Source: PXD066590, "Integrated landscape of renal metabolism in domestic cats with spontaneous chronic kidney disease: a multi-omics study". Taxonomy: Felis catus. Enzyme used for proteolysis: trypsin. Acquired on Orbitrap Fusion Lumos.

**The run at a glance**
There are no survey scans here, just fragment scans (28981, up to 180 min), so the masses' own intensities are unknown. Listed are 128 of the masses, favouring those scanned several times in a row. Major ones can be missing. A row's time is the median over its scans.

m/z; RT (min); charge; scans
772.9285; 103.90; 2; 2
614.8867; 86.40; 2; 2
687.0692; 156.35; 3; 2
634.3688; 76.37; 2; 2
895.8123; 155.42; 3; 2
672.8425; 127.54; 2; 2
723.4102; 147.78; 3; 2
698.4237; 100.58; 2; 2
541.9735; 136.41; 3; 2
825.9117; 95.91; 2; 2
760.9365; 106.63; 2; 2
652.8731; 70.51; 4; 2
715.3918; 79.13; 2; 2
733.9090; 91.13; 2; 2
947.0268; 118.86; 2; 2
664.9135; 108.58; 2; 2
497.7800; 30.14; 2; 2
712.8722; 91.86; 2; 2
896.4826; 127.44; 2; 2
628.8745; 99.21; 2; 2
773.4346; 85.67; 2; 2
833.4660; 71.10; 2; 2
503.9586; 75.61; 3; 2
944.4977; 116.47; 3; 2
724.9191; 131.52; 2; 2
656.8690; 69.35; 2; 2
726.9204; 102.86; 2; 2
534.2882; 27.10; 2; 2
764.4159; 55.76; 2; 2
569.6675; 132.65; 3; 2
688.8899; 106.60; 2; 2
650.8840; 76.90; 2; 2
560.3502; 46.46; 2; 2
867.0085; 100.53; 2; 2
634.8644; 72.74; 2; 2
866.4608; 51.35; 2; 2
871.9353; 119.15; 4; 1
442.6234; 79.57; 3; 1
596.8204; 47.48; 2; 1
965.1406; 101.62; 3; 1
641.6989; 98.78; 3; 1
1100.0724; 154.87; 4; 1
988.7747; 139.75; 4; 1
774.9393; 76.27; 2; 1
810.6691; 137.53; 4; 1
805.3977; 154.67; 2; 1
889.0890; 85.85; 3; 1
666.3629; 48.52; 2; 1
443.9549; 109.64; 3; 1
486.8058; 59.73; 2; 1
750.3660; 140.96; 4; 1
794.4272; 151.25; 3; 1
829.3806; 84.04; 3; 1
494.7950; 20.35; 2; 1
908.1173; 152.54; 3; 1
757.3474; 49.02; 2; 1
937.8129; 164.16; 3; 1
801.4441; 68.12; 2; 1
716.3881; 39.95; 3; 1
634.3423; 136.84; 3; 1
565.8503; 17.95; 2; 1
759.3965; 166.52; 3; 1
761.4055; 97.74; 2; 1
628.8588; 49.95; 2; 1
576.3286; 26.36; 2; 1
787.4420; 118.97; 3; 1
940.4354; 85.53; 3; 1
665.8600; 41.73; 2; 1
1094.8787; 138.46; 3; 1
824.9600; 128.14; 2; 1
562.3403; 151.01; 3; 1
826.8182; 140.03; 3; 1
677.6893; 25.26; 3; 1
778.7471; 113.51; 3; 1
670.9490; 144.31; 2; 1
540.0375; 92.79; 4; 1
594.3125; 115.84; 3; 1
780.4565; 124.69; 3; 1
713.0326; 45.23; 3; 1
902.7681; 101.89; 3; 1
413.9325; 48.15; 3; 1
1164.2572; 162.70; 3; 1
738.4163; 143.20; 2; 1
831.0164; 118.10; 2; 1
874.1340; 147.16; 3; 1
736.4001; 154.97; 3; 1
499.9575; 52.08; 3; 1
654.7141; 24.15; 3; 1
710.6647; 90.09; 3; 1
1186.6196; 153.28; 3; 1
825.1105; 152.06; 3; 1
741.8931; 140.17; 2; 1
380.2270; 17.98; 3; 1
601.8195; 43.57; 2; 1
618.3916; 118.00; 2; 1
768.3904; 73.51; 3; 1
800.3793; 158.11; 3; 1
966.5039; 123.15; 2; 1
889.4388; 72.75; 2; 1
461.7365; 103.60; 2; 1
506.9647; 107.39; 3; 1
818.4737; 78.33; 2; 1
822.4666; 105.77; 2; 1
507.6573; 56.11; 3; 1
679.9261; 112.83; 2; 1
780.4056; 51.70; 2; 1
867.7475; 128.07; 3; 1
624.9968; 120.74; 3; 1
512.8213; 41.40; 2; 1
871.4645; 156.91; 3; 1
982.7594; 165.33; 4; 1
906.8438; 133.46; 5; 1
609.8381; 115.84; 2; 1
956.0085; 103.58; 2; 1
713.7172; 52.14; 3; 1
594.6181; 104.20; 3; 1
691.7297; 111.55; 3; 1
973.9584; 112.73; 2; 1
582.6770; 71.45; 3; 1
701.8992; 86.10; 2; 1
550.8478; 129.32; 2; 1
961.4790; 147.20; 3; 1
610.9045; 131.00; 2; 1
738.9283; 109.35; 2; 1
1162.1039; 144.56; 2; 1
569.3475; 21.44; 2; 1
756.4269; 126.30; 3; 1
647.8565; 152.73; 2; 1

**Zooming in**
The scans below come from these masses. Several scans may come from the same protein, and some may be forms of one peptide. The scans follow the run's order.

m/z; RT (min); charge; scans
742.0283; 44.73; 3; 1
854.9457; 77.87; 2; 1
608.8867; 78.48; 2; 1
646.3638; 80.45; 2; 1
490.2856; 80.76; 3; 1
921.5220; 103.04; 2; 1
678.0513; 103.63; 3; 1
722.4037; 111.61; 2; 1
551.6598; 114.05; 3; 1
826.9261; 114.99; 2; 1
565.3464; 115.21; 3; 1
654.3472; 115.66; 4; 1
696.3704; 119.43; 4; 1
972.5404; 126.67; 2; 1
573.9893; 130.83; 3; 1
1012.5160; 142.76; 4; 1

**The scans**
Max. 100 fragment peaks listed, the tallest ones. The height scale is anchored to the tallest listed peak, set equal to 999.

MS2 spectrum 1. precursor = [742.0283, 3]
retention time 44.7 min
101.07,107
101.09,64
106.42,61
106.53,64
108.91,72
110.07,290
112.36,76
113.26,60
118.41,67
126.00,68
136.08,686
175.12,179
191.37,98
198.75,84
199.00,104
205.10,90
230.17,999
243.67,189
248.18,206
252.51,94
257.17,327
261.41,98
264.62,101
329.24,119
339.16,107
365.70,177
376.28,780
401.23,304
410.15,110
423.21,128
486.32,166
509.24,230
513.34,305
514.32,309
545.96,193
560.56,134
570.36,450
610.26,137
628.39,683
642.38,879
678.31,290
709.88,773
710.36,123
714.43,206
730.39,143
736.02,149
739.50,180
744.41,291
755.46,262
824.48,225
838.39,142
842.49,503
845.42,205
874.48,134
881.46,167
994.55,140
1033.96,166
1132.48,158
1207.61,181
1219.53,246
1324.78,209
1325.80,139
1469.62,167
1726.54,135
Sequences that fit:
1. (tmt)-GNIQLSYSDGDDC(cam)GHK(tmt)	99%
Source protein: Insulin like growth factor 2 receptor (IGF2R, A0ABI7ZK70)
Annotation: 101.07 is Imm-Q | 110.07 is Imm-H | 136.08 is Imm-Y | 230.17 is whole tag | 257.17 is y2++ | 365.70 is y4++ | 376.28 is y1 | 401.23 is b2 | 423.21 is y5++ | 486.32 is a3 | 509.24 is y7++ | 513.34 is y2 | 514.32 is b3 | 570.36 is y3 | 610.26 is y9++ | 642.38 is b4 | 730.39 is y4 | 736.02 is parent-H2O+++ | 755.46 is b5 | 824.48 is b6-H2O | 842.49 is b6 | 845.42 is y5 | 1132.48 is y8 | 1207.61 is b9 | 1219.53 is y9 | 1469.62 is y11

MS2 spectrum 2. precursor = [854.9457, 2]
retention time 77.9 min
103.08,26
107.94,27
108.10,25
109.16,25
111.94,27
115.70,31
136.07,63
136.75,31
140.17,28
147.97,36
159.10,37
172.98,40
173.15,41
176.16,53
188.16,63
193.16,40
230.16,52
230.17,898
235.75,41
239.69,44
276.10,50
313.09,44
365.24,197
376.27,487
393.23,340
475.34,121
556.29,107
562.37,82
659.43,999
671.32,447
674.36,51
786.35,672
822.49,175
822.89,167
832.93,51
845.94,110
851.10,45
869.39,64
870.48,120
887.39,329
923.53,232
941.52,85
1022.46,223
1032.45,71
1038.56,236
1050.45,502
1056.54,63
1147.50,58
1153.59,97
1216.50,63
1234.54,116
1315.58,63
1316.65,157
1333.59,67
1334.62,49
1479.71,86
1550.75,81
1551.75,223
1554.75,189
Sequences that fit:
1. (tmt)-YYDDTYPSVK(tmt)	99%
Source protein: Coatomer subunit zeta (COPZ1, A0ABI7ZVG9)
Annotation: 136.07 is Imm-Y | 230.17 is whole tag | 365.24 is a1 | 376.27 is y1 | 393.23 is b1 | 475.34 is y2 | 556.29 is b2 | 562.37 is y3 | 659.43 is y4 | 671.32 is b3 | 786.35 is b4 | 822.49 is y5 | 845.94 is parent-H2O++ | 869.39 is b5-H2O | 887.39 is b5 | 923.53 is y6 | 1022.46 is a6 | 1032.45 is b6-H2O | 1038.56 is y7 | 1050.45 is b6 | 1147.50 is b7 | 1153.59 is y8 | 1234.54 is b8 | 1316.65 is y9

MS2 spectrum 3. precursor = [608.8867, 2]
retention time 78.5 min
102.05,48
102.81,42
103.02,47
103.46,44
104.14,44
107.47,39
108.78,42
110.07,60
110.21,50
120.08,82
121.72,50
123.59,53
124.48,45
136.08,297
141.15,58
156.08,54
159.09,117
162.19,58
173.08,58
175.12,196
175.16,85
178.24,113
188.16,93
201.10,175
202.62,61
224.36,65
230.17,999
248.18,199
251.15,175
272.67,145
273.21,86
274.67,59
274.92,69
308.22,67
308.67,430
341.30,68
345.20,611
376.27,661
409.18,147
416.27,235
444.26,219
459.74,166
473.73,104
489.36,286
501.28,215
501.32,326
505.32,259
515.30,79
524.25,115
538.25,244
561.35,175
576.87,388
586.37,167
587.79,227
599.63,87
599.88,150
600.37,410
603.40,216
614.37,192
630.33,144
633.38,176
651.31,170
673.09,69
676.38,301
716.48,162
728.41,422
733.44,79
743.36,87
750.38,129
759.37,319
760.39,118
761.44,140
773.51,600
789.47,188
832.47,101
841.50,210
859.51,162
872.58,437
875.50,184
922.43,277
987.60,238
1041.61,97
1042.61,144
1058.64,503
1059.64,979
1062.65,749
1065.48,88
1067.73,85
Sequences that fit:
1. (tmt)-DVGLNLK(tmt)	99%
Source protein: PDZ domain-containing protein (AHNAK, A0ABI8ARC1)
Annotation: 230.17 is whole tag | 345.20 is b1 | 376.27 is y1 | 416.27 is a2 | 444.26 is b2 | 489.36 is y2 | 501.28 is b3 | 586.37 is y3-NH3 | 599.88 is parent-H2O++ | 600.37 is parent-NH3++ | 603.40 is y3 | 614.37 is b4 | 716.48 is y4 | 728.41 is b5 | 773.51 is y5 | 841.50 is b6 | 872.58 is y6

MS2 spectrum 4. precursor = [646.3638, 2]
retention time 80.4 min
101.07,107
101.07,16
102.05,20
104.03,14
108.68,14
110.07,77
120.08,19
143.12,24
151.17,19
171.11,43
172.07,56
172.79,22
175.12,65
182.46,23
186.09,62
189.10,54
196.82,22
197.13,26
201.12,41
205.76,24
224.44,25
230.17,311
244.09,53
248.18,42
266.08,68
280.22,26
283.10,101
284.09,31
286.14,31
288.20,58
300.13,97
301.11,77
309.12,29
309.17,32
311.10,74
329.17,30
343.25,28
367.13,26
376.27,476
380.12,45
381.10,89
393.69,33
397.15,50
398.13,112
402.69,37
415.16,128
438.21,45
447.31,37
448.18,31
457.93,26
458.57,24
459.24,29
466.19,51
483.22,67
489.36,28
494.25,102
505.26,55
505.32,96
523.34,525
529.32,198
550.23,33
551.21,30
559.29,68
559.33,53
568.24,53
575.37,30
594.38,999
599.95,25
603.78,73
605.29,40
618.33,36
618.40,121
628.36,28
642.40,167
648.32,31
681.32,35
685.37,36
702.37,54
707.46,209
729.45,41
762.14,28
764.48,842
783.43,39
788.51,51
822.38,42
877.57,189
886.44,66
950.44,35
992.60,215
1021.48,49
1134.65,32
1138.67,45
Sequences that fit:
1. NGQDLGIAFK(tmt)	99%
Source protein: Uncharacterized protein (HNRNPU, A0ABI7WLZ7)
Annotation: 101.07 is Imm-Q | 120.08 is Imm-F | 143.12 is int. LG-CO | 171.11 is int. LG | 172.07 is b2 | 186.09 is int. GQ | 230.17 is whole tag | 244.09 is int. QD | 283.10 is b3-NH3 | 286.14 is int. DLG | 300.13 is b3 | 301.11 is int. GQD | 376.27 is y1 | 397.15 is b4-H2O | 398.13 is b4-NH3 | 415.16 is b4 | 523.34 is y2 | 568.24 is b6-NH3 | 594.38 is y3 | 681.32 is b7-NH3 | 707.46 is y4 | 764.48 is y5 | 877.57 is y6 | 992.60 is y7

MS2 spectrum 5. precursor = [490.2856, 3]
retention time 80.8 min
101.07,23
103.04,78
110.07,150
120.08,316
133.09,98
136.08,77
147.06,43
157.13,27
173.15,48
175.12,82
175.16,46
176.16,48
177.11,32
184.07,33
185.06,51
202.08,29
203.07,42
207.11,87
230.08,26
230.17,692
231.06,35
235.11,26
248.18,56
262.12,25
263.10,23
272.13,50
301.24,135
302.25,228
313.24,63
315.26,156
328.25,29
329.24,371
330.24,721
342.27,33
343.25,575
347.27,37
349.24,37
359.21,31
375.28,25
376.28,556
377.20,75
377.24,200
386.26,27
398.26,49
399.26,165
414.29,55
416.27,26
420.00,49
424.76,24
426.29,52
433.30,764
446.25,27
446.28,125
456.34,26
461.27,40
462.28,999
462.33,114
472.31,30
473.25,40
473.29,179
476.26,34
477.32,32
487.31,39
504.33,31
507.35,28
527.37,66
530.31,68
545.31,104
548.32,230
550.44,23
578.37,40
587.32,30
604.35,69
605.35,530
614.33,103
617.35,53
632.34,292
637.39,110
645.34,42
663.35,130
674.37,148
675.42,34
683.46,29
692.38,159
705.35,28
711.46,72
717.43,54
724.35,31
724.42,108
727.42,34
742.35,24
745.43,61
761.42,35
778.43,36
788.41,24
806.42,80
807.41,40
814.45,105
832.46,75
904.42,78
Sequences that fit:
1. (tmt)-VSESISFNK(tmt)	99%
Source protein: AAA+ ATPase domain-containing protein (SPG7, A0ABI7VQH6)
Annotation: 120.08 is Imm-F | 230.17 is whole tag | 301.24 is a1 | 329.24 is b1 | 376.28 is y1 | 398.26 is b2-H2O | 416.27 is b2 | 472.31 is y2-H2O | 473.29 is y2-NH3 | 545.31 is b3 | 604.35 is a4 | 614.33 is b4-H2O | 632.34 is b4 | 637.39 is y3 | 717.43 is a5 | 724.42 is y4 | 727.42 is b5-H2O | 745.43 is b5 | 814.45 is b6-H2O | 832.46 is b6

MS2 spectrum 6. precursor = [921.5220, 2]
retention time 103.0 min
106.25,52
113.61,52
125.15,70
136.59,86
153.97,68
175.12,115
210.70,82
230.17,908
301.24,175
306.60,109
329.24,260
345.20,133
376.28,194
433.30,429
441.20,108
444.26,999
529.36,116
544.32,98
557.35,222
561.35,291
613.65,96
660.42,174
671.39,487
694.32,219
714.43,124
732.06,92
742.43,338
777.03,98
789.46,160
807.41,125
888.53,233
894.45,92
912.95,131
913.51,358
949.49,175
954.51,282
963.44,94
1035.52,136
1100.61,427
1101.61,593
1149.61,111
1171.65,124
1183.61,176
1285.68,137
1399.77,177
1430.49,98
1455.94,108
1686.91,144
Sequences that fit:
1. (tmt)-VDINAPDVEVQGK(tmt)	99%
Source protein: PDZ domain-containing protein (AHNAK, A0ABI8ARC1)
Annotation: 230.17 is whole tag | 301.24 is a1 | 329.24 is b1 | 376.28 is y1 | 433.30 is y2 | 441.20 is int. PDVE | 444.26 is b2 | 557.35 is b3 | 561.35 is y3 | 660.42 is y4 | 671.39 is b4 | 714.43 is a5 | 742.43 is b5 | 789.46 is y5 | 888.53 is y6 | 954.51 is b7 | 1100.61 is y8 | 1171.65 is y9 | 1285.68 is y10

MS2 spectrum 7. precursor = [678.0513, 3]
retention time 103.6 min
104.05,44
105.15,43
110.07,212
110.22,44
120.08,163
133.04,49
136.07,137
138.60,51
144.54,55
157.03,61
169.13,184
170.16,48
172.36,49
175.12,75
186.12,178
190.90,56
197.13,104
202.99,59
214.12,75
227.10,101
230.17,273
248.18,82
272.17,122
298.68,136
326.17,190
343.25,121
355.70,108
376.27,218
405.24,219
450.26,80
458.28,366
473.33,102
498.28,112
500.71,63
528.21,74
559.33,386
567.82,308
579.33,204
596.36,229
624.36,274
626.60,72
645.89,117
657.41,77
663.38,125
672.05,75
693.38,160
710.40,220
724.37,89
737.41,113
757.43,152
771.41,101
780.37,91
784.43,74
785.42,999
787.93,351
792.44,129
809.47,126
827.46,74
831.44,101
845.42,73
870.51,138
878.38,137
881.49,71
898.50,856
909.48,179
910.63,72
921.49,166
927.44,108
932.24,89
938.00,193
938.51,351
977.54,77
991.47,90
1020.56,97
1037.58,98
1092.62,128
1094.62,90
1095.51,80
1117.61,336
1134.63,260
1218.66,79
Sequences that fit:
1. (tmt)-LDTPELPVEVNPARPR	99%
Source protein: Selenoprotein H (SELENOH, A0ABI7ZWL1)
Annotation: 169.13 is int. PV-CO | 175.12 is y1 | 186.12 is int. VN-CO | 197.13 is int. PV | 214.12 is int. VN | 227.10 is int. PE | 230.17 is whole tag | 272.17 is y2 | 298.68 is y5++ | 326.17 is int. PVE | 343.25 is b1 | 355.70 is y6++ | 405.24 is y7++ | 458.28 is b2 | 559.33 is b3 | 567.82 is y10++ | 579.33 is y5-NH3 | 596.36 is y5 | 624.36 is y11++ | 672.05 is parent-H2O+++ | 693.38 is y6-NH3 | 710.40 is y6 | 737.41 is y13++ | 785.42 is b5 | 787.93 is y14++ | 792.44 is y7-NH3 | 809.47 is y7 | 870.51 is a6 | 898.50 is b6 | 921.49 is y8-NH3 | 938.51 is y8 | 977.54 is b7-H2O | 1020.56 is y9-NH3 | 1037.58 is y9 | 1094.62 is b8 | 1117.61 is y10-NH3 | 1134.63 is y10
Probably mixed in: (tmt)-GSNTC(cam)ELIFEDC(cam)K(tmt) (3+, m/z 677.67): 376.27 is y1 | 780.37 is y4 | 878.38 is b6 | 927.44 is y5 | 991.47 is b7

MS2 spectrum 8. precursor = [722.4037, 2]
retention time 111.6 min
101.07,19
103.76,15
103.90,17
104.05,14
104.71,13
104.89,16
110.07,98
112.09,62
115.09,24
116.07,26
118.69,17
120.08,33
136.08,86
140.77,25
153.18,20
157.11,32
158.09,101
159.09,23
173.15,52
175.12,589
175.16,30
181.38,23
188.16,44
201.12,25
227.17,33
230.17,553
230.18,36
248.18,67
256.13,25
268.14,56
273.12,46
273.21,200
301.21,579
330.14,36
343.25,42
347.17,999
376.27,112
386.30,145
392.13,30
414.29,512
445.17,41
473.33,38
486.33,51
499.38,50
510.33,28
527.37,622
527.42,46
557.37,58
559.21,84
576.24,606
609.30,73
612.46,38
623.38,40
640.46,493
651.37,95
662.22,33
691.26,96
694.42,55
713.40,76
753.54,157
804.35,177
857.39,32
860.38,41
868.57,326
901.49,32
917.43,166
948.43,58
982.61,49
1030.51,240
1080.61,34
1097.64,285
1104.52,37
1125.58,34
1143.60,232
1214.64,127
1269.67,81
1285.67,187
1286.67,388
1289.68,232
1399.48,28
Sequences that fit:
1. (tmt)-AILILDNDGDR	99%
Source protein: Coatomer subunit zeta (COPZ1, A0ABI7ZVG9)
Annotation: 112.09 is Imm-R-NH3 | 157.11 is y1-H2O | 158.09 is y1-NH3 | 175.12 is y1 | 227.17 is int. IL | 230.17 is whole tag | 273.12 is y2-NH3 | 273.21 is a1 | 301.21 is b1 | 330.14 is y3-NH3 | 347.17 is y3 | 386.30 is a2 | 414.29 is b2 | 445.17 is y4-NH3 | 499.38 is a3 | 527.37 is b3 | 559.21 is y5-NH3 | 576.24 is y5 | 612.46 is a4 | 640.46 is b4 | 691.26 is y6 | 713.40 is parent-H2O++ | 753.54 is b5 | 804.35 is y7 | 868.57 is b6 | 917.43 is y8 | 982.61 is b7 | 1030.51 is y9 | 1080.61 is b8-NH3 | 1097.64 is b8 | 1125.58 is y10-H2O | 1143.60 is y10 | 1269.67 is b10

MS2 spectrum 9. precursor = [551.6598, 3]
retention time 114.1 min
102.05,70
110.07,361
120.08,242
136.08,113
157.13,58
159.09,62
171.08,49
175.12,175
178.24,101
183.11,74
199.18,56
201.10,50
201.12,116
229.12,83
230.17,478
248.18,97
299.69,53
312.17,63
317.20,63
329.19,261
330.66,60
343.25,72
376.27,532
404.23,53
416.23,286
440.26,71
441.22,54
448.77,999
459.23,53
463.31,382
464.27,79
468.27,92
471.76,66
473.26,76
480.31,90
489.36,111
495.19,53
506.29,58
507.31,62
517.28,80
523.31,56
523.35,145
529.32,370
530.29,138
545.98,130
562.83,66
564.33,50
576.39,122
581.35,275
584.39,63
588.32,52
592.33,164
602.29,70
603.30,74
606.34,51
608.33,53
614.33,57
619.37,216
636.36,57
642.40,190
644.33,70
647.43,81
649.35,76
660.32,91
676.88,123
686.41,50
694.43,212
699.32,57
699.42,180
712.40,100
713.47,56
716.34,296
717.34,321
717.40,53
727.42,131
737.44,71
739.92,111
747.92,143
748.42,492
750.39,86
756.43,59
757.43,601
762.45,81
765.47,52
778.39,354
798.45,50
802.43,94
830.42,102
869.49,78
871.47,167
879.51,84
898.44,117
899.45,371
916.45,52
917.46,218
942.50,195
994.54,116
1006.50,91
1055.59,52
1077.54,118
Sequences that fit:
1. (tmt)-ADILDNALLRPGR	99%
Source protein: AAA+ ATPase domain-containing protein (SPG7, A0ABI7VQH6)
Annotation: 175.12 is y1 | 230.17 is whole tag | 299.69 is y5++ | 312.17 is y3-NH3 | 329.19 is y3 | 416.23 is b2 | 440.26 is y8-NH3++ | 448.77 is y8++ | 468.27 is y4-NH3 | 506.29 is y9++ | 529.32 is b3 | 545.98 is parent-NH3+++ | 562.83 is y10++ | 581.35 is y5-NH3 | 619.37 is y11++ | 642.40 is b4 | 676.88 is y12++ | 694.43 is y6-NH3 | 739.92 is b12++ | 757.43 is b5 | 765.47 is y7-NH3 | 871.47 is b6 | 879.51 is y8-NH3 | 942.50 is b7 | 994.54 is y9-NH3 | 1055.59 is b8

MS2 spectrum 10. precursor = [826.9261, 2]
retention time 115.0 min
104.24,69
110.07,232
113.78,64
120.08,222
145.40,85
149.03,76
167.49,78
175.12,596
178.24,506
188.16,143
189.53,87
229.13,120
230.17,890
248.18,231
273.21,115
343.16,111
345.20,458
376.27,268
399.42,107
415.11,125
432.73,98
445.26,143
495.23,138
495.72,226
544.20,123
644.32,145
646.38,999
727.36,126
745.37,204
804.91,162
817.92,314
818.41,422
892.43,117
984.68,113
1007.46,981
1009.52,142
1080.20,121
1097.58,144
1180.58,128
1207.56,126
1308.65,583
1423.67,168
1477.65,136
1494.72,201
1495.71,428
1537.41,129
Sequences that fit:
1. (tmt)-DGAGNTFDLSSLAR	99%
Source protein: Insulin like growth factor 2 receptor (IGF2R, A0ABI7ZK70)
Annotation: 120.08 is Imm-F | 175.12 is y1 | 229.13 is y2-NH3 | 230.17 is whole tag | 345.20 is b1 | 445.26 is a3 | 644.32 is b5 | 646.38 is y6 | 727.36 is b6-H2O | 745.37 is b6 | 817.92 is parent-H2O++ | 818.41 is parent-NH3++ | 892.43 is b7 | 1007.46 is b8 | 1009.52 is y9 | 1180.58 is y11 | 1308.65 is y13

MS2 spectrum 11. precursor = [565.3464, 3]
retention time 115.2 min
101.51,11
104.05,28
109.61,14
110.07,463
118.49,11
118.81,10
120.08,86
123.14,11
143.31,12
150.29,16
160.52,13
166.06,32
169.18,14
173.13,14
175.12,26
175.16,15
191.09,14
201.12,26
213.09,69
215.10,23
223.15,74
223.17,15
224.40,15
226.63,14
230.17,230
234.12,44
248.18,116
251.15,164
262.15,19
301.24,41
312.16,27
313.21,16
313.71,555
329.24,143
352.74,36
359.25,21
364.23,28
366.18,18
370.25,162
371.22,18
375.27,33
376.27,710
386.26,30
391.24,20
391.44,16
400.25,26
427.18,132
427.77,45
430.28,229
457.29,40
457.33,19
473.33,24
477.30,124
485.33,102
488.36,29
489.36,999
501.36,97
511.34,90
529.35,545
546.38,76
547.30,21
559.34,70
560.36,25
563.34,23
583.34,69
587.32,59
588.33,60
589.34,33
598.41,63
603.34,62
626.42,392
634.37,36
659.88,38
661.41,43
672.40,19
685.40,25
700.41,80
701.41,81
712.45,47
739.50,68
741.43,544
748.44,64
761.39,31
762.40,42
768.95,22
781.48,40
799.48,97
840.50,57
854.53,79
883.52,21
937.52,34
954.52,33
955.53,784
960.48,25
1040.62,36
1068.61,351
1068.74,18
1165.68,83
Sequences that fit:
1. (tmt)-VTVPDVDLHLK(tmt)	99%
Source protein: PDZ domain-containing protein (AHNAK, A0ABI8ARC1)
Annotation: 110.07 is Imm-H | 173.13 is int. TV-CO | 201.12 is int. TV | 213.09 is int. PD | 215.10 is int. DV | 223.15 is int. LH-CO | 230.17 is whole tag | 251.15 is int. LH | 301.24 is a1 | 312.16 is int. VPD | 313.71 is y3++ | 329.24 is b1 | 359.25 is y1-NH3 | 364.23 is int. LHL | 366.18 is int. DLH | 370.25 is y4++ | 376.27 is y1 | 427.18 is int. PDVD | 427.77 is y5++ | 430.28 is b2 | 477.30 is y6++ | 489.36 is y2 | 501.36 is a3 | 511.34 is b3-H2O | 529.35 is b3 | 559.34 is parent-H2O+++ | 583.34 is y8++ | 603.34 is b9++ | 659.88 is b10++ | 739.50 is y4 | 741.43 is b5 | 840.50 is b6 | 854.53 is y5 | 937.52 is b7-H2O | 955.53 is b7 | 1040.62 is a8 | 1068.61 is b8 | 1165.68 is y8

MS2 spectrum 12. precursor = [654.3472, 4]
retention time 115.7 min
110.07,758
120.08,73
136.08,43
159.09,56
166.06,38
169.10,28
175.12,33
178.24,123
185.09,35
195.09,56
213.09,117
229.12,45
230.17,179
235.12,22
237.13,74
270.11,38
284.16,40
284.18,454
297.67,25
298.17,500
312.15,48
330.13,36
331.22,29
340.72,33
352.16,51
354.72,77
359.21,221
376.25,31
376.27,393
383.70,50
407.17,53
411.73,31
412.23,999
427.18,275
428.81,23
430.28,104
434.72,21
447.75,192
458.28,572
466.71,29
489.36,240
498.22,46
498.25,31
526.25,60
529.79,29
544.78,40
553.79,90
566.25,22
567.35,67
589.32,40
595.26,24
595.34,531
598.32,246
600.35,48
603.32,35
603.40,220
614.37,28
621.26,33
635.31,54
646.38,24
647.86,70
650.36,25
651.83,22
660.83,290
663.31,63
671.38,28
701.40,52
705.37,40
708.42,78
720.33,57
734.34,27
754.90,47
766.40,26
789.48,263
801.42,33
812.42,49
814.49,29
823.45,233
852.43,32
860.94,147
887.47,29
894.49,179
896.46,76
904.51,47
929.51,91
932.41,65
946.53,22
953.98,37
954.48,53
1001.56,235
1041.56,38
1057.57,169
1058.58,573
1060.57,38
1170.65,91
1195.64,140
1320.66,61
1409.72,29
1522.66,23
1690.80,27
Sequences that fit:
1. (tmt)-EVHLDAPDVDVHGPDWNLK(tmt)	99%
Source protein: PDZ domain-containing protein (AHNAK, A0ABI8ARC1)
Annotation: 110.07 is Imm-H | 159.09 is Imm-W | 169.10 is int. AP | 185.09 is int. PD-CO | 195.09 is int. HG | 213.09 is int. PD | 229.12 is int. LD | 230.17 is whole tag | 237.13 is int. VH | 270.11 is int. GPD | 298.17 is b3++ | 312.15 is int. PDV | 330.13 is int. DVD | 331.22 is a1 | 352.16 is int. DVH | 354.72 is b4++ | 359.21 is b1 | 376.27 is y1 | 407.17 is int. HGPD | 412.23 is b5++ | 427.18 is int. PDVD | 430.28 is a2 | 447.75 is b6++ | 458.28 is b2 | 489.36 is y2 | 526.25 is int. PDVDV | 529.79 is y7++ | 544.78 is b8-H2O++ | 553.79 is b8++ | 567.35 is a3 | 589.32 is y8-H2O++ | 595.34 is b3 | 598.32 is y8++ | 603.32 is b9++ | 603.40 is y3 | 647.86 is y9++ | 651.83 is b10-H2O++ | 660.83 is b10++ | 663.31 is int. PDVDVH | 705.37 is y10++ | 708.42 is b4 | 754.90 is y11++ | 789.48 is y4 | 812.42 is y12++ | 823.45 is b5 | 852.43 is y13-NH3++ | 860.94 is y13++ | 894.49 is b6 | 896.46 is y14++ | 904.51 is y5 | 953.98 is y15++ | 954.48 is y15++ isotope | 1001.56 is y6 | 1041.56 is y7-NH3 | 1058.58 is y7 | 1195.64 is y8 | 1320.66 is b10 | 1409.72 is y10

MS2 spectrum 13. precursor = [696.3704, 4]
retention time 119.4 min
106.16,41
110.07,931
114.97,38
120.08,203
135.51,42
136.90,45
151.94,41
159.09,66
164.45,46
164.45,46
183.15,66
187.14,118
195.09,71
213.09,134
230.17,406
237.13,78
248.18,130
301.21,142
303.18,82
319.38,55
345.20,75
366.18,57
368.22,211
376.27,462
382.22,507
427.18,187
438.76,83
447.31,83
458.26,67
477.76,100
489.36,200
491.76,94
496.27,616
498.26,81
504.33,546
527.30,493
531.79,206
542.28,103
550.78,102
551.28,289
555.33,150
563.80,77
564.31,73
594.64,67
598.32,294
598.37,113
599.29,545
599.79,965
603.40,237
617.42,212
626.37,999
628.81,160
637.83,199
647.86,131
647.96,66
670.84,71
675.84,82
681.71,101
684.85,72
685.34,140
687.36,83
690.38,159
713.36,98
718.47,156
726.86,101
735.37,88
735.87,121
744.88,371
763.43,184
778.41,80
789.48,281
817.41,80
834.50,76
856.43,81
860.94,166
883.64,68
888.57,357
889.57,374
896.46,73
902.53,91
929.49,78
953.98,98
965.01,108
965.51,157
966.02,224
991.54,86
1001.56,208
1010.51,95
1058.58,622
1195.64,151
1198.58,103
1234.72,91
Against scan 12, the neutral mass is about 168.09 Da heavier. Recurring here: that scan's y6, y7, y8, y8++, y9++, y13++, y14++ and y15++. Shifted by that mass, divided by the ion's charge: that scan's b1 to 527.30 (b3 here), b2 to 626.37 (b4 here), b3 to 763.43 (b5 here), b3++ to 382.22 (b5++ here), b4++ to 438.76 (b6++ here).
Sequences that fit:
1. (tmt)-APEVHLDAPDVDVHGPDWNLK(tmt)	99%
Source protein: PDZ domain-containing protein (AHNAK, A0ABI8ARC1)
Annotation: 110.07 is Imm-H | 159.09 is Imm-W | 195.09 is int. HG | 213.09 is int. PD | 230.17 is whole tag | 237.13 is int. VH | 301.21 is b1 | 366.18 is int. EVH | 376.27 is y1 | 382.22 is b5++ | 427.18 is int. PDVD | 438.76 is b6++ | 489.36 is y2 | 496.27 is b7++ | 527.30 is b3 | 531.79 is b8++ | 594.64 is b15+++ | 598.32 is y8++ | 598.37 is a4 | 603.40 is y3 | 626.37 is b4 | 637.83 is b10++ | 647.86 is y9++ | 687.36 is b11++ | 735.87 is b12-H2O++ | 744.88 is b12++ | 763.43 is b5 | 789.48 is y4 | 860.94 is y13++ | 896.46 is y14++ | 953.98 is y15++ | 991.54 is b7 | 1001.56 is y6 | 1010.51 is y16++ | 1058.58 is y7 | 1195.64 is y8

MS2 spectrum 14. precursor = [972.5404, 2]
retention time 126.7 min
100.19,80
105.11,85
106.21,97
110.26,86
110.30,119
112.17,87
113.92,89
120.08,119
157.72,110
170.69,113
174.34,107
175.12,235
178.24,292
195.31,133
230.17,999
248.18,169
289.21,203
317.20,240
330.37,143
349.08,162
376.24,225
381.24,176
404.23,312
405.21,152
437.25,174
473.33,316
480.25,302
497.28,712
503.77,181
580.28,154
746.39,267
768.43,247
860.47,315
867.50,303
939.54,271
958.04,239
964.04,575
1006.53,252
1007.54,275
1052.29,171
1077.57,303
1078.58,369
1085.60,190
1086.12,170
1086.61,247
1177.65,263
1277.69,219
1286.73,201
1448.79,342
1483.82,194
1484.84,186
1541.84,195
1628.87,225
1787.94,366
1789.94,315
Sequences that fit:
1. (tmt)-SSGPTSLFAVTVAPPGAR	99%
Source protein: Uncharacterized protein (HNRNPU, A0ABI7WLZ7)
Annotation: 120.08 is Imm-F | 175.12 is y1 | 230.17 is whole tag | 289.21 is a1 | 317.20 is b1 | 376.24 is a2 | 404.23 is b2 | 480.25 is y5-NH3 | 497.28 is y5 | 746.39 is b6 | 768.43 is y8 | 867.50 is y9 | 1006.53 is b8 | 1077.57 is b9 | 1078.58 is b9 isotope | 1085.60 is y11 | 1086.61 is y11 isotope | 1277.69 is b11 | 1483.82 is y15

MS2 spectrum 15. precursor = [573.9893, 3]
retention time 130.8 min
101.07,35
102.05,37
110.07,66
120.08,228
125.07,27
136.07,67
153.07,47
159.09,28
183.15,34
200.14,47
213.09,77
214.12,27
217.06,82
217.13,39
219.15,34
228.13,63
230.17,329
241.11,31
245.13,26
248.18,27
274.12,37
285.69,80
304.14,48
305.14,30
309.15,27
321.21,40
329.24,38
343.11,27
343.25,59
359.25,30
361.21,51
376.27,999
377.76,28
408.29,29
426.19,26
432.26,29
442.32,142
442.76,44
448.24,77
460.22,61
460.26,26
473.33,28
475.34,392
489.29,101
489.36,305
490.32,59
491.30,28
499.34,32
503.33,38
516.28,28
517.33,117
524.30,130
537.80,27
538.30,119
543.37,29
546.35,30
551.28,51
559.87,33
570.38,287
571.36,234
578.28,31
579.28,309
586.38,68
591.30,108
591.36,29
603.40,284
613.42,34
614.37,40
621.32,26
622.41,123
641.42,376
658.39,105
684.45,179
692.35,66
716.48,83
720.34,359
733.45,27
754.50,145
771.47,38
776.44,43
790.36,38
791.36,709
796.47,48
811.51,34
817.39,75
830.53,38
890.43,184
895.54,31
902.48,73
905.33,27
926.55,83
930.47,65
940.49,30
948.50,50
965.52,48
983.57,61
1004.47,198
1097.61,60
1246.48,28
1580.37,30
Sequences that fit:
1. (tmt)-MSMPDVNLNLK(tmt)	99%
Source protein: PDZ domain-containing protein (AHNAK, A0ABI8ARC1)
Annotation: 230.17 is whole tag | 359.25 is y1-NH3 | 361.21 is b1 | 376.27 is y1 | 426.19 is int. PDVN | 448.24 is b2 | 489.36 is y2 | 551.28 is a3 | 579.28 is b3 | 586.38 is y3-NH3 | 603.40 is y3 | 716.48 is y4 | 791.36 is b5 | 830.53 is y5 | 890.43 is b6 | 1004.47 is b7

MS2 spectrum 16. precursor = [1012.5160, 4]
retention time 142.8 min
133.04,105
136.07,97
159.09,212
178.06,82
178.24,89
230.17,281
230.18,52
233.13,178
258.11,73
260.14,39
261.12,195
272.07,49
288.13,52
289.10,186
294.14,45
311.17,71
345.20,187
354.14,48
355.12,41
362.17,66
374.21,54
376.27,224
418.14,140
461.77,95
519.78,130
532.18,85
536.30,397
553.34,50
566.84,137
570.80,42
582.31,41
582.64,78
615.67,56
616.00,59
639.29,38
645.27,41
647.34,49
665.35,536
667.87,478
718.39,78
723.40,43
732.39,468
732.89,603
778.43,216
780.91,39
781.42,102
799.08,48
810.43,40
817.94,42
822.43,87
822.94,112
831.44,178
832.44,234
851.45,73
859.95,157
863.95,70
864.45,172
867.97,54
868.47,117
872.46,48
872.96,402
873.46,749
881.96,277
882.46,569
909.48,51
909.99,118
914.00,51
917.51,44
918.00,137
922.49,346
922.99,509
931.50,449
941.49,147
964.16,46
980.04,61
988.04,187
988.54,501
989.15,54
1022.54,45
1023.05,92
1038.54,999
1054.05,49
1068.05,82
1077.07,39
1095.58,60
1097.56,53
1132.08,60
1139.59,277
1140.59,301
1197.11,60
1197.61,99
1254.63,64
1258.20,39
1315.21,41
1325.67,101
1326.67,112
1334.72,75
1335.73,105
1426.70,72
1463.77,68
Sequences that fit: unassigned

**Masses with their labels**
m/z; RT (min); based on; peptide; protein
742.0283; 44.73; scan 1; (tmt)-GNIQLSYSDGDDC(cam)GHK(tmt); IGF2R
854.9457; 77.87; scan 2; (tmt)-YYDDTYPSVK(tmt); COPZ1
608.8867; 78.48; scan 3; (tmt)-DVGLNLK(tmt); AHNAK
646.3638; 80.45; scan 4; NGQDLGIAFK(tmt); HNRNPU
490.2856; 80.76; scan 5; (tmt)-VSESISFNK(tmt); SPG7
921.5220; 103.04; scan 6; (tmt)-VDINAPDVEVQGK(tmt); AHNAK
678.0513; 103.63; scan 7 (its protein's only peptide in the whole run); (tmt)-LDTPELPVEVNPARPR; SELENOH (rests on one peptide)
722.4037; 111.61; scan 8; (tmt)-AILILDNDGDR; COPZ1
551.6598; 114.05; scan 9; (tmt)-ADILDNALLRPGR; SPG7
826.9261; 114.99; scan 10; (tmt)-DGAGNTFDLSSLAR; IGF2R
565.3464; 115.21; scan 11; (tmt)-VTVPDVDLHLK(tmt); AHNAK
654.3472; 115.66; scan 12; (tmt)-EVHLDAPDVDVHGPDWNLK(tmt); AHNAK
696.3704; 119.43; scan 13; (tmt)-APEVHLDAPDVDVHGPDWNLK(tmt); AHNAK
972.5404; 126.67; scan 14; (tmt)-SSGPTSLFAVTVAPPGAR; HNRNPU
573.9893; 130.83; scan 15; (tmt)-MSMPDVNLNLK(tmt); AHNAK
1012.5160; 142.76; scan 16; unknown; -

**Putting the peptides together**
- Scans 1 and 10: 2 peptides of Insulin like growth factor 2 receptor (IGF2R, A0ABI7ZK70). These scans cover residues 564-579 and 1377-1390 of its 2587 residues.
- Scans 2 and 8: 2 peptides of Coatomer subunit zeta (COPZ1, A0ABI7ZVG9). These scans cover residues 47-57 and 62-71 of its 209 residues.
- Scans 3, 6, 11, 12, 13 and 15: 6 peptides of PDZ domain-containing protein (AHNAK, A0ABI8ARC1). These scans cover residues 1321-1331, 1581-1587, 3372-3384, 3440-3460 and 4775-4785 of its 5751 residues.
- Scans 4 and 14: 2 peptides of Uncharacterized protein (HNRNPU, A0ABI7WLZ7). These scans cover residues 187-204 and 405-414 of its 814 residues.
- Scans 5 and 9: 2 peptides of AAA+ ATPase domain-containing protein (SPG7, A0ABI7VQH6). These scans cover residues 458-470 and 634-642 of its 793 residues.